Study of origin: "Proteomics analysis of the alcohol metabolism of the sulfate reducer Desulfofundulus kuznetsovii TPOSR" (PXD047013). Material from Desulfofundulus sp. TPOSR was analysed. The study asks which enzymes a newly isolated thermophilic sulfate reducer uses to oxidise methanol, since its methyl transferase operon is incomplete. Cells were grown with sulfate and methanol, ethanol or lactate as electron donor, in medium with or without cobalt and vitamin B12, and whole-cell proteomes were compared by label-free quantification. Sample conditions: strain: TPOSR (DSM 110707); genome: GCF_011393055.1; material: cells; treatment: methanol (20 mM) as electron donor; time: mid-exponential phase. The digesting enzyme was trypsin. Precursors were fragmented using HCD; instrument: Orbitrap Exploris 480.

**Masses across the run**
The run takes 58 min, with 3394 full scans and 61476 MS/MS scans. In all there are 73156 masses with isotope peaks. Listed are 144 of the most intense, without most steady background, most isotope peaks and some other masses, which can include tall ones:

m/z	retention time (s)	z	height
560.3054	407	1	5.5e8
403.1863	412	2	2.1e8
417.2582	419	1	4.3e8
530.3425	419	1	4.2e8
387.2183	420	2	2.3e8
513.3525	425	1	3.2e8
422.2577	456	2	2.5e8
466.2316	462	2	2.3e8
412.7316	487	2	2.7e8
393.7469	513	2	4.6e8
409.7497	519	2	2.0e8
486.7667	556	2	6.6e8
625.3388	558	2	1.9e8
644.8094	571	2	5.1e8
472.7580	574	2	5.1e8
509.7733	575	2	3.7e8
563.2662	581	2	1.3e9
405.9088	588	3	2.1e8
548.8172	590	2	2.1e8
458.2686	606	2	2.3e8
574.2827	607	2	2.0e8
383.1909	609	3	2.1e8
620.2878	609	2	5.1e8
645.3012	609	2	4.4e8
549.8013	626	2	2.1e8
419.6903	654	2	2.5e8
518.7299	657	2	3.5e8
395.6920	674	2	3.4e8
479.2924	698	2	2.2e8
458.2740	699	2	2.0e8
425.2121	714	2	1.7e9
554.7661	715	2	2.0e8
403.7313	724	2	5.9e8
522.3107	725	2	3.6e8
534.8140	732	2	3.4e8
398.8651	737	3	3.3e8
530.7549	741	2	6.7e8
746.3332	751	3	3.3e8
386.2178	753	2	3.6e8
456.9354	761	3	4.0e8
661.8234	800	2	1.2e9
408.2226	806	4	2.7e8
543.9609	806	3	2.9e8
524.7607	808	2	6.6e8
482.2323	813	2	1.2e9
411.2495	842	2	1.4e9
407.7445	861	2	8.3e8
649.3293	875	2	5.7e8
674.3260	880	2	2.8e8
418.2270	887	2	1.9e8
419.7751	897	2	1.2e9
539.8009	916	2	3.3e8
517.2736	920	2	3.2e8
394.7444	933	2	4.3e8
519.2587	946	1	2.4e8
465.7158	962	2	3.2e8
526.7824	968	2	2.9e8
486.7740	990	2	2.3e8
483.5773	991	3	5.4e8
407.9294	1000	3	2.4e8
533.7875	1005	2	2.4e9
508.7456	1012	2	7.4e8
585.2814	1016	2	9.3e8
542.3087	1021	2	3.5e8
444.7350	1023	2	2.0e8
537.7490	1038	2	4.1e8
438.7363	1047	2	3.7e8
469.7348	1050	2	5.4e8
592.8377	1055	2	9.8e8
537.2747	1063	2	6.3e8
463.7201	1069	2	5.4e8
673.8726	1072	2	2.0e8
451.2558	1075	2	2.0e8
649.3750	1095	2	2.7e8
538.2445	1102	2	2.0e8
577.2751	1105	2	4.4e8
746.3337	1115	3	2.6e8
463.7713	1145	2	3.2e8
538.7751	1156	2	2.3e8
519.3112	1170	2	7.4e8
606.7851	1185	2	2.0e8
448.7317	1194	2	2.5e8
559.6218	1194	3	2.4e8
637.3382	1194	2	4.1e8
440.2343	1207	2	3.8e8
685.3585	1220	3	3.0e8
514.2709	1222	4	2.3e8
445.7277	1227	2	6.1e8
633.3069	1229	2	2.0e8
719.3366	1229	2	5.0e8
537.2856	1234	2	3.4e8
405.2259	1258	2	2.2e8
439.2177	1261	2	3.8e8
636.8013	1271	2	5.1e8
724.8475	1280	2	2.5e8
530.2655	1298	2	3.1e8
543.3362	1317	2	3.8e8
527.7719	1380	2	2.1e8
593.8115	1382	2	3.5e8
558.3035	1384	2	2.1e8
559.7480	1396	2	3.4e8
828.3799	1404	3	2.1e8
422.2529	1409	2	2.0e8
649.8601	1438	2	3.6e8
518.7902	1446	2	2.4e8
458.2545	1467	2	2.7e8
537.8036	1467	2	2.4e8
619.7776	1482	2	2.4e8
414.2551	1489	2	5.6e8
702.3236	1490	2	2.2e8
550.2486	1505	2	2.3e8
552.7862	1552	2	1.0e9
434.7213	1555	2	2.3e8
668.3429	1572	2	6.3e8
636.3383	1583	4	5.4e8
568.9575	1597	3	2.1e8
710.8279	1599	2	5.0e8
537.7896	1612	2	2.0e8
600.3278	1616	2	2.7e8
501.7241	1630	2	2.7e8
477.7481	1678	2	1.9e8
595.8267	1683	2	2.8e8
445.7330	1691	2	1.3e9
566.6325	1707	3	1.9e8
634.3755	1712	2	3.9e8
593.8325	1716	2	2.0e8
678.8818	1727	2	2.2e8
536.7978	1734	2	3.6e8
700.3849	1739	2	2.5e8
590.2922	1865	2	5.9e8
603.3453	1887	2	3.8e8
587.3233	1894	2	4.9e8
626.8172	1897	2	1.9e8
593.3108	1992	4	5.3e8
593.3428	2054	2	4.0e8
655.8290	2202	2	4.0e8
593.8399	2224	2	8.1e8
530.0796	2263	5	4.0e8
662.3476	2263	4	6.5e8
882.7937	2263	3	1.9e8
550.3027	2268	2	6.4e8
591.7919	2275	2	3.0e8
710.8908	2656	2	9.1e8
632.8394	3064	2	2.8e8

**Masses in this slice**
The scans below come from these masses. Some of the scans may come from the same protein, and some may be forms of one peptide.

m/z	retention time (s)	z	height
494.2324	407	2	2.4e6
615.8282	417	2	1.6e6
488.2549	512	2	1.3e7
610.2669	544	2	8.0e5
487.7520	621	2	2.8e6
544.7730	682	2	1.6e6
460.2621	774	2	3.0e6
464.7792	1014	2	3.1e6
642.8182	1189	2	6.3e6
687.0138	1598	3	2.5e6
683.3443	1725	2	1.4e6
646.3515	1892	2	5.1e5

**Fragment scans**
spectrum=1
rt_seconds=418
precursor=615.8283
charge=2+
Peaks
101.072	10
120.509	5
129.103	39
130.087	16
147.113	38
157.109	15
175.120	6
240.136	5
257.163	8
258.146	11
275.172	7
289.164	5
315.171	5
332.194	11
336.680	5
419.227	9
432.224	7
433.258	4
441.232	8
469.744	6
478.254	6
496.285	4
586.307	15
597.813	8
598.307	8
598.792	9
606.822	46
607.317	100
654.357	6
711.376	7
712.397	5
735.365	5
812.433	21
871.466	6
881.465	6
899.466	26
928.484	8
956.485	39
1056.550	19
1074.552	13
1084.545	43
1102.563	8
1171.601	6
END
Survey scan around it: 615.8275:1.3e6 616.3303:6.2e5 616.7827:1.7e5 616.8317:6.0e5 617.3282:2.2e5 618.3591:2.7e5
Fragment assignments: 607.317 -> prec-NH3^2; 606.822 -> prec-H2O^2; 1084.545 -> b11; 129.103 -> y1-H2O; 956.485 -> b10; 147.113 -> y1; 899.466 -> b9; 812.433 -> b8; 1056.550 -> y11-H2O; 130.087 -> y1-NH3; 1074.552 -> y11; 332.194 -> y3; 258.146 -> y2-NH3; 101.072 -> imm. Q; 419.227 -> y4; 928.484 -> a10; 257.163 -> y2-H2O; 441.232 -> b9-H2O^2; 711.376 -> b7; 275.172 -> y2; 654.357 -> b6; 871.466 -> a9; 469.744 -> b10-H2O^2; 735.365 -> y8; 315.171 -> y3-NH3; 496.285 -> b4
ID: RPLEASGTSGQK
Conf.: confident, 99%
Protein: Maltodextrin phosphorylase (SAMN02745219_00188, A0A1M6AL29, Desulfofundulus thermosubterraneus)

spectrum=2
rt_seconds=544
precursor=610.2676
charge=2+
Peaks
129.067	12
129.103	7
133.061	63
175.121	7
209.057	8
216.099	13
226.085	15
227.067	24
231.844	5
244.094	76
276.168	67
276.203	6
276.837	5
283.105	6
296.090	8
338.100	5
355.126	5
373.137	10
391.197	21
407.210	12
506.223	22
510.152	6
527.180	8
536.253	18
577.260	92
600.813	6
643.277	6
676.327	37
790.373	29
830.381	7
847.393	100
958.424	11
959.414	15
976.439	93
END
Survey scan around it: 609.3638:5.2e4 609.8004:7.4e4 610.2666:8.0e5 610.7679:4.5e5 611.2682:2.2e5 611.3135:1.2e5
Fragment assignments: 847.393 -> y8; 976.439 -> y9; 577.260 -> y5; 244.094 -> b2; 276.168 -> y2; 676.327 -> y6; 790.373 -> y7; 227.067 -> b2-NH3; 506.223 -> y4; 391.197 -> y3; 226.085 -> b2-H2O; 959.414 -> y9-NH3; 216.099 -> a2; 958.424 -> y9-H2O; 373.137 -> b3; 527.180 -> b5-NH3; 175.121 -> y1; 643.277 -> b6; 355.126 -> b3-H2O
ID: DQEGNVADDTR
Conf.: confident, 99%
Protein: Phosphoglycerate kinase (pgk, A0A1M6C497, Desulfofundulus thermosubterraneus)

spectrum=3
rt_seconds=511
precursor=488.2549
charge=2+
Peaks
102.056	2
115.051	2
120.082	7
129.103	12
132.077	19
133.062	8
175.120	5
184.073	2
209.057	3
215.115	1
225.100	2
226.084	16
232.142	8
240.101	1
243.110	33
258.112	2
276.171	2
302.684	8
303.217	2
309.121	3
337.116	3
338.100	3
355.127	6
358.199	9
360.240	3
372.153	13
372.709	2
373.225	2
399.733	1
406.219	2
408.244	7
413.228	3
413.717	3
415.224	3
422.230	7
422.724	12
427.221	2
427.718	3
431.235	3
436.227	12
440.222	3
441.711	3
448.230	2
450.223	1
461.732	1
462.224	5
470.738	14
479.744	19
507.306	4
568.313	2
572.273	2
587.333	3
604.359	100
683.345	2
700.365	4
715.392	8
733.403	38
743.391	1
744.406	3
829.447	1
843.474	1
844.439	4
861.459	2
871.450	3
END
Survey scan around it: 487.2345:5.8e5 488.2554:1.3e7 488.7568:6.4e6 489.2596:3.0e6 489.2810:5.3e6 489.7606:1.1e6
Fragment assignments: 604.359 -> y5; 733.403 -> y6; 243.110 -> b2; 479.744 -> prec-NH3^2; 226.084 -> b2-NH3; 372.153 -> b3; 422.724 -> y7-NH3^2; 358.199 -> y6-H2O^2; 232.142 -> y2; 715.392 -> y6-H2O; 302.684 -> y5^2; 120.082 -> imm. F; 422.230 -> y7-H2O^2; 355.127 -> b3-NH3; 175.120 -> y1; 844.439 -> y7-NH3; 507.306 -> y4; 360.240 -> y3; 587.333 -> y5-NH3; 431.235 -> y7^2; 276.171 -> int. FK; 861.459 -> y7; 373.225 -> int. PFK; 102.056 -> imm. E; 258.112 -> int. QE; 225.100 -> b2-H2O; 215.115 -> a2; 240.101 -> int. QE-H2O
ID: NQEPFKGR
Conf.: confident, 99%
Protein: Maltodextrin phosphorylase (SAMN02745219_00188, A0A1M6AL29, Desulfofundulus thermosubterraneus)

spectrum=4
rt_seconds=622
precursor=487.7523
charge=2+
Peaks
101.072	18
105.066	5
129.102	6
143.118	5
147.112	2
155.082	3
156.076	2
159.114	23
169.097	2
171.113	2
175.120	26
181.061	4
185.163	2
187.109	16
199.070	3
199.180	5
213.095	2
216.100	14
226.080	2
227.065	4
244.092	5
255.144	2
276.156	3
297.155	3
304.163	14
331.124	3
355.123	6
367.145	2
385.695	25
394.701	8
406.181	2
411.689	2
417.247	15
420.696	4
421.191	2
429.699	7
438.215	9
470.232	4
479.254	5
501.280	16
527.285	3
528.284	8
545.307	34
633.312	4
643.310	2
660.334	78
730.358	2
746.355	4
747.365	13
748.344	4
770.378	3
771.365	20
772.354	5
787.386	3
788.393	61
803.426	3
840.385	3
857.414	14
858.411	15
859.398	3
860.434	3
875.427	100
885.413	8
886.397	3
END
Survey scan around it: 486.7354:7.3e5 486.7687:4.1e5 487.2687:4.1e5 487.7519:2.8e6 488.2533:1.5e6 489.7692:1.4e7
Fragment assignments: 875.427 -> y7; 660.334 -> y5; 788.393 -> y6; 545.307 -> y4; 175.120 -> y1; 385.695 -> y6-H2O^2; 159.114 -> a2; 771.365 -> y6-NH3; 101.072 -> imm. Q; 187.109 -> b2; 417.247 -> y3; 858.411 -> y7-H2O+i; 857.414 -> y7-H2O; 216.100 -> int. SQ; 304.163 -> y2; 438.215 -> y7^2; 528.284 -> y4-NH3; 394.701 -> y6^2; 429.699 -> y7-NH3^2; 244.092 -> int. QD; 297.155 -> b3-H2O; 331.124 -> int. SQD; 770.378 -> y6-H2O; 643.310 -> y5-NH3; 169.097 -> b2-H2O
ID: VSQDQLER
Conf.: confident, 99%
Protein: Maltodextrin phosphorylase (SAMN02745219_00188, A0A1M6AL29, Desulfofundulus thermosubterraneus)

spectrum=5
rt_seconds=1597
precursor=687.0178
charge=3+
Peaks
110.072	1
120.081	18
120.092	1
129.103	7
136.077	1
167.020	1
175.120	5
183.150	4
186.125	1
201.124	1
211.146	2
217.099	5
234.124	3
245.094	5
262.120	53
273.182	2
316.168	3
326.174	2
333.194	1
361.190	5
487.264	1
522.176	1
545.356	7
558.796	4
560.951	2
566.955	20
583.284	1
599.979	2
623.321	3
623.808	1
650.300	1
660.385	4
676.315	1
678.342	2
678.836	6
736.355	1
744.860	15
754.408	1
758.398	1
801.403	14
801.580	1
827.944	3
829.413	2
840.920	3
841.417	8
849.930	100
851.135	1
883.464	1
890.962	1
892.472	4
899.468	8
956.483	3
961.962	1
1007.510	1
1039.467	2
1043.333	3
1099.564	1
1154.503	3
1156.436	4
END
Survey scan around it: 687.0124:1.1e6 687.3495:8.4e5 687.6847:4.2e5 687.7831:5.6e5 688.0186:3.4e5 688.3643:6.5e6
Fragment assignments: 849.930 -> y15^2; 262.120 -> b2; 566.955 -> y15^3; 120.081 -> imm. F; 744.860 -> y13^2; 801.403 -> y14^2; 899.468 -> y16^2; 841.417 -> y15-NH3^2; 545.356 -> y4; 678.836 -> y12-NH3^2; 245.094 -> b2-NH3; 175.120 -> y1; 361.190 -> b3; 558.796 -> y10^2; 183.150 -> int. PL-CO; 660.385 -> y5; 840.920 -> y15-H2O^2; 623.321 -> y11^2; 234.124 -> a2; 956.483 -> y17^2; 599.979 -> y16^3; 678.342 -> y12-H2O^2; 211.146 -> int. PL; 326.174 -> int. PLD; 273.182 -> y4^2; 736.355 -> y13-NH3^2; 1099.564 -> y10-NH3; 333.194 -> a3
ID: FNVPLDQEGNVADDTRIR
Conf.: confident, 99%
Protein: Phosphoglycerate kinase (pgk, A0A1M6C497, Desulfofundulus thermosubterraneus)

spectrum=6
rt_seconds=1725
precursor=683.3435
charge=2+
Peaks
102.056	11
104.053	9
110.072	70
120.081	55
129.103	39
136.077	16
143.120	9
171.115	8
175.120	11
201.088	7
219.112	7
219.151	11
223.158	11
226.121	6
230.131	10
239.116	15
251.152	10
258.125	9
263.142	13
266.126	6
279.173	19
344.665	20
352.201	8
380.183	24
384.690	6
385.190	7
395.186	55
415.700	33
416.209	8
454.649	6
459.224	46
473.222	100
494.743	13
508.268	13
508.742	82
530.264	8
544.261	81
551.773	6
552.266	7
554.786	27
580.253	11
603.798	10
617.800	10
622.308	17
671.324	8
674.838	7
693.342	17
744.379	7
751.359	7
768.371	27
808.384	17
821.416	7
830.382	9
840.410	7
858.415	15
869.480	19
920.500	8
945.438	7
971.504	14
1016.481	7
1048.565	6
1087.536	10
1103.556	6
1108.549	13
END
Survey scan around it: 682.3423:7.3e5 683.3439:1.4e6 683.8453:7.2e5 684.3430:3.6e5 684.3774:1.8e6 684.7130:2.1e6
Fragment assignments: 473.222 -> b8^2; 508.742 -> b9^2; 544.261 -> b10^2; 110.072 -> imm. H; 120.081 -> imm. F; 395.186 -> b3; 554.786 -> y10^2; 279.173 -> y2; 622.308 -> b5; 808.384 -> b7; 858.415 -> y8; 971.504 -> y9; 1108.549 -> y10; 508.268 -> b4; 102.056 -> imm. E; 223.158 -> int. HI-CO; 251.152 -> int. HI; 230.131 -> a2; 617.800 -> b11^2; 258.125 -> b2; 840.410 -> y8-H2O; 674.838 -> prec-NH3^2; 751.359 -> b6; 1016.481 -> b9; 945.438 -> b8; 744.379 -> y7; 266.126 -> int. GHA
ID: AWHINEGHAAFL
Conf.: confident, 99%
Protein: Maltodextrin phosphorylase (SAMN02745219_00188, A0A1M6AL29, Desulfofundulus thermosubterraneus)

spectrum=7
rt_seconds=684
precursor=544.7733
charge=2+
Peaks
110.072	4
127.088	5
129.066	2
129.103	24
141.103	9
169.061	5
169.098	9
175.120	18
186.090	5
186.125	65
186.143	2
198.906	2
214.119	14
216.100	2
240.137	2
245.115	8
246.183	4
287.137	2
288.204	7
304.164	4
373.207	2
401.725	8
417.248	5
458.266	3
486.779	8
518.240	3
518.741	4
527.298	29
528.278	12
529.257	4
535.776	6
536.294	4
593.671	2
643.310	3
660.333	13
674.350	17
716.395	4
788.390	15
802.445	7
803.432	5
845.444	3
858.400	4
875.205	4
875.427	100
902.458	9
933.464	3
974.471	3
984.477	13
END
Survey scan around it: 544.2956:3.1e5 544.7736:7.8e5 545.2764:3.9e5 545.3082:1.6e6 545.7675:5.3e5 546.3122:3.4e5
Against scan 4, this peptide measures about 114.04 Da heavier. Recurring here: that scan's y1, y2, y3, y5, y6 and y7.
Fragment assignments: 875.427 -> y7; 186.125 -> a2; 527.298 -> y4-H2O; 175.120 -> y1; 788.390 -> y6; 214.119 -> b2; 660.333 -> y5; 528.278 -> y4-NH3; 535.776 -> prec-H2O^2; 417.248 -> y3; 304.164 -> y2; 858.400 -> y7-NH3; 643.310 -> y5-NH3; 287.137 -> y2-NH3; 216.100 -> int. SQ
ID: NVSQDQLER
Conf.: confident, 99%
Protein: Maltodextrin phosphorylase (SAMN02745219_00188, A0A1M6AL29, Desulfofundulus thermosubterraneus)

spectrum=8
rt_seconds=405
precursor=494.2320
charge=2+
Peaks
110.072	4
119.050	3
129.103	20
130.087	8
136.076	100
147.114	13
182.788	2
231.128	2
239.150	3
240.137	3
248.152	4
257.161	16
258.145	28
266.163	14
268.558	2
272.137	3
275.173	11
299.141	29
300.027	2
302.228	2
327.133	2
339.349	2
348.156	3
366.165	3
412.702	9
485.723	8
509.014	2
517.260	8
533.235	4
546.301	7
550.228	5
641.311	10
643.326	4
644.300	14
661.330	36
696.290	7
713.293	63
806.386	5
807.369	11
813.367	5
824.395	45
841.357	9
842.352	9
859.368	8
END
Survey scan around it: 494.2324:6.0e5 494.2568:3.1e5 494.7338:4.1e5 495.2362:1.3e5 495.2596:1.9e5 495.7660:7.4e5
Fragment assignments: 136.076 -> imm. Y; 713.293 -> b5; 824.395 -> y6; 661.330 -> y5; 299.141 -> a2; 258.145 -> y2-NH3; 129.103 -> y1-H2O; 257.161 -> y2-H2O; 644.300 -> y5-NH3; 147.114 -> y1; 275.173 -> y2; 807.369 -> y6-NH3; 412.702 -> y6^2; 841.357 -> b6; 130.087 -> y1-NH3; 485.723 -> prec-NH3^2; 546.301 -> y4; 806.386 -> y6-H2O; 550.228 -> int. YDRD; 643.326 -> y5-H2O; 272.137 -> int. DR; 327.133 -> b2
ID: YYDRDQK
Conf.: confident, 99%
Protein: Maltodextrin phosphorylase (SAMN02745219_00188, A0A1M6AL29, Desulfofundulus thermosubterraneus)

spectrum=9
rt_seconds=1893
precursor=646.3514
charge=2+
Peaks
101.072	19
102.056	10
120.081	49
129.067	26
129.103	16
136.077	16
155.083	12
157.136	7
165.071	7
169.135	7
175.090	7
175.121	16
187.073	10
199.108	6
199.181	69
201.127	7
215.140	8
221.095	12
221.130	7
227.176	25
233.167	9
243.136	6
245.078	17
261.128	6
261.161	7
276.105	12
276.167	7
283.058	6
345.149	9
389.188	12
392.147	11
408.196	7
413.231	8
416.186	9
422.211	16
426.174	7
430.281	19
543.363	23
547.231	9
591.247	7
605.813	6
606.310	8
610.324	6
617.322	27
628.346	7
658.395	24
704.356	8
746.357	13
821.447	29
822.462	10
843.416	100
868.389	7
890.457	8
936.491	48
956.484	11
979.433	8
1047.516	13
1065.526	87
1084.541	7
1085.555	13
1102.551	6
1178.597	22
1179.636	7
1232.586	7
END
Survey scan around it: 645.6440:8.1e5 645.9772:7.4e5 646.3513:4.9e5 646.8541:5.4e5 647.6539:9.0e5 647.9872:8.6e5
Fragment assignments: 1065.526 -> y9; 199.181 -> a2; 936.491 -> y8; 821.447 -> y7; 227.176 -> b2; 658.395 -> y6; 543.363 -> y5; 1178.597 -> y10; 430.281 -> y4; 175.121 -> y1; 136.077 -> imm. Y; 1047.516 -> y9-H2O; 102.056 -> imm. E
ID: LLEDYDIALAR
Conf.: confident, 99%
Protein: Maltodextrin phosphorylase (SAMN02745219_00188, A0A1M6AL29, Desulfofundulus thermosubterraneus)

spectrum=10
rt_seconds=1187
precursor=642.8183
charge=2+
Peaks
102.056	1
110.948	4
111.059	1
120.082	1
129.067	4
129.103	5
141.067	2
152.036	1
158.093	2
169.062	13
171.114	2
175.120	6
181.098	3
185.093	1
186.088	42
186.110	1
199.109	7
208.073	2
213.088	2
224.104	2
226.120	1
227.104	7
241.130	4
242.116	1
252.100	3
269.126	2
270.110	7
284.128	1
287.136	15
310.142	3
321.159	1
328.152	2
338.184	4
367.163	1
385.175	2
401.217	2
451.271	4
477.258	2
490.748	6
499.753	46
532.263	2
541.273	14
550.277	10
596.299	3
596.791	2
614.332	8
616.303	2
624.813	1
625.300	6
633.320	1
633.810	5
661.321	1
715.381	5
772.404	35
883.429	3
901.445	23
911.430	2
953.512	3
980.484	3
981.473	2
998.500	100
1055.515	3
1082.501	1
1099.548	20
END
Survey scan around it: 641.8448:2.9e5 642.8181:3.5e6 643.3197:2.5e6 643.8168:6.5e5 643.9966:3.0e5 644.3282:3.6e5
Fragment assignments: 998.500 -> y8; 499.753 -> y8^2; 186.088 -> b2; 772.404 -> y6; 901.445 -> y7; 1099.548 -> y9; 287.136 -> b3; 541.273 -> y9-H2O^2; 169.062 -> b2-NH3; 550.277 -> y9^2; 614.332 -> y4; 199.109 -> int. TP; 270.110 -> b3-NH3; 227.104 -> int. PE; 490.748 -> y8-H2O^2; 175.120 -> y1; 633.810 -> prec-H2O^2; 715.381 -> y5; 338.184 -> y2; 451.271 -> y3; 883.429 -> y7-H2O; 181.098 -> int. TP-H2O; 980.484 -> y8-H2O; 310.142 -> int. TPE-H2O; 981.473 -> y8-NH3; 158.093 -> a2; 269.126 -> b3-H2O; 385.175 -> int. TPEG; 171.114 -> int. TP-CO; 328.152 -> int. TPE; 321.159 -> y2-NH3; 661.321 -> int. PEGTYL; 367.163 -> b4-NH3; 284.128 -> int. PEG; 102.056 -> imm. E
ID: GQTPEGTYLYR
Conf.: confident, 99%
Protein: Maltodextrin phosphorylase (SAMN02745219_00188, A0A1M6AL29, Desulfofundulus thermosubterraneus)

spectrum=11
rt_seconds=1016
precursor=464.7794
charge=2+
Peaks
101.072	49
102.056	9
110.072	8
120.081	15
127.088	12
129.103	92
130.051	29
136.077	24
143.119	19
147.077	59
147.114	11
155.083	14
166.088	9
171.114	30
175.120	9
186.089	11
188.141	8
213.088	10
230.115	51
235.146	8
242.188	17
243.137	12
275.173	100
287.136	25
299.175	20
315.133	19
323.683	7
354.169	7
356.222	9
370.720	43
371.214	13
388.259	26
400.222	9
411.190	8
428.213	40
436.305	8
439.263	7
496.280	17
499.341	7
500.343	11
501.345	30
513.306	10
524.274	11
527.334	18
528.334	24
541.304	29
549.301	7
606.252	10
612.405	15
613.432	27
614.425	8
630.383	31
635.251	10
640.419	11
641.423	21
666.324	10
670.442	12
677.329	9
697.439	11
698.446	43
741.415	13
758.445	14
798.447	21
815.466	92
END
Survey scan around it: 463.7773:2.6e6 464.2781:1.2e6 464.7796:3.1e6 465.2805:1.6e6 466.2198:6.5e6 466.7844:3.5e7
Fragment assignments: 275.173 -> y2; 815.466 -> y7; 147.077 -> y1; 101.072 -> imm. Q; 370.720 -> y6-H2O^2; 428.213 -> b4; 630.383 -> y5; 171.114 -> b2; 501.345 -> y4; 130.051 -> y1-NH3; 541.304 -> b5; 388.259 -> y3; 798.447 -> y7-NH3; 299.175 -> b3; 315.133 -> int. GQE; 143.119 -> a2; 242.188 -> int. IK; 758.445 -> y6; 741.415 -> y6-NH3; 371.214 -> y6-NH3^2; 243.137 -> int. EL; 186.089 -> int. GQ; 524.274 -> b5-NH3; 513.306 -> a5; 400.222 -> a4; 102.056 -> imm. E; 356.222 -> int. ELI; 411.190 -> b4-NH3
ID: LGQELIKQ
Conf.: confident, 99%
Protein: Maltodextrin phosphorylase (SAMN02745219_00188, A0A1M6AL29, Desulfofundulus thermosubterraneus)

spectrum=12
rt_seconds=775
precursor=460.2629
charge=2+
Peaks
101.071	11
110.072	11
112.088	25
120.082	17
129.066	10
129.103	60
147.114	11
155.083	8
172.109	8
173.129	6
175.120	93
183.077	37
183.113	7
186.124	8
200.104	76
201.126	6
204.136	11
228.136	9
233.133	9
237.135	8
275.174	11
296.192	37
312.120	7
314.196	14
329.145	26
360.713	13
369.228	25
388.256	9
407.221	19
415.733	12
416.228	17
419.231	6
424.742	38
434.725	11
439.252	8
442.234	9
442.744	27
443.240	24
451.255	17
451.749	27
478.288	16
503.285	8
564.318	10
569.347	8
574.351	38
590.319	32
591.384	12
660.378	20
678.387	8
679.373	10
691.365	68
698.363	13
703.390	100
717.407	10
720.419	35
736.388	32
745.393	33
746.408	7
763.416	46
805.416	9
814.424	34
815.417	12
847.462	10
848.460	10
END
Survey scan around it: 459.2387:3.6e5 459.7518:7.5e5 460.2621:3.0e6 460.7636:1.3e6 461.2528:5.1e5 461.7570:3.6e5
Fragment assignments: 703.390 -> y5-NH3; 175.120 -> y1; 200.104 -> b2; 574.351 -> y4-NH3; 424.742 -> y6^2; 183.077 -> b2-NH3; 296.192 -> y4^2; 720.419 -> y5; 745.393 -> b6; 451.749 -> prec-NH3^2; 329.145 -> b3; 112.088 -> imm. R-NH3; 120.082 -> imm. F; 451.255 -> prec-H2O^2; 416.228 -> y6-NH3^2; 478.288 -> y3; 314.196 -> y2-NH3; 360.713 -> y5^2; 591.384 -> y4; 415.733 -> y6-H2O^2; 101.071 -> imm. Q; 848.460 -> y6; 717.407 -> a6; 442.234 -> b4; 172.109 -> a2; 312.120 -> b3-NH3
ID: AQELFRR
Conf.: fairly confident, 95%
Protein: Maltodextrin phosphorylase (SAMN02745219_00188, A0A1M6AL29, Desulfofundulus thermosubterraneus)

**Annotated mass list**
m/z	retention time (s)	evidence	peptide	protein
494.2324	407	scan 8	YYDRDQK	Maltodextrin phosphorylase (A0A1M6AL29)
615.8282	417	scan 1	RPLEASGTSGQK	Maltodextrin phosphorylase (A0A1M6AL29)
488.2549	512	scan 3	NQEPFKGR	Maltodextrin phosphorylase (A0A1M6AL29)
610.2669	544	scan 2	DQEGNVADDTR	pgk
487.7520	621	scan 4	VSQDQLER	Maltodextrin phosphorylase (A0A1M6AL29)
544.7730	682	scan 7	NVSQDQLER	Maltodextrin phosphorylase (A0A1M6AL29)
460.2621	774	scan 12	AQELFRR	Maltodextrin phosphorylase (A0A1M6AL29)
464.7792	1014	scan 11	LGQELIKQ	Maltodextrin phosphorylase (A0A1M6AL29)
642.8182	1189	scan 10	GQTPEGTYLYR	Maltodextrin phosphorylase (A0A1M6AL29)
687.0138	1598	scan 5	FNVPLDQEGNVADDTRIR	pgk
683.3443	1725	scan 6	AWHINEGHAAFL	Maltodextrin phosphorylase (A0A1M6AL29)
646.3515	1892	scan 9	LLEDYDIALAR	Maltodextrin phosphorylase (A0A1M6AL29)

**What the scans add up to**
- Scans 1, 3, 4, 6, 7, 8, 9, 10, 11 and 12: 10 peptides of Maltodextrin phosphorylase (SAMN02745219_00188, A0A1M6AL29, Desulfofundulus thermosubterraneus). These scans cover residues 35-41, 60-68, 271-282, 544-551, 557-564, 567-577, 592-603, 663-669 and 819-829 of its 867 residues.
- Scans 2 and 5: 2 peptides of Phosphoglycerate kinase (pgk, A0A1M6C497, Desulfofundulus thermosubterraneus). These scans cover residues 21-38 of its 395 residues.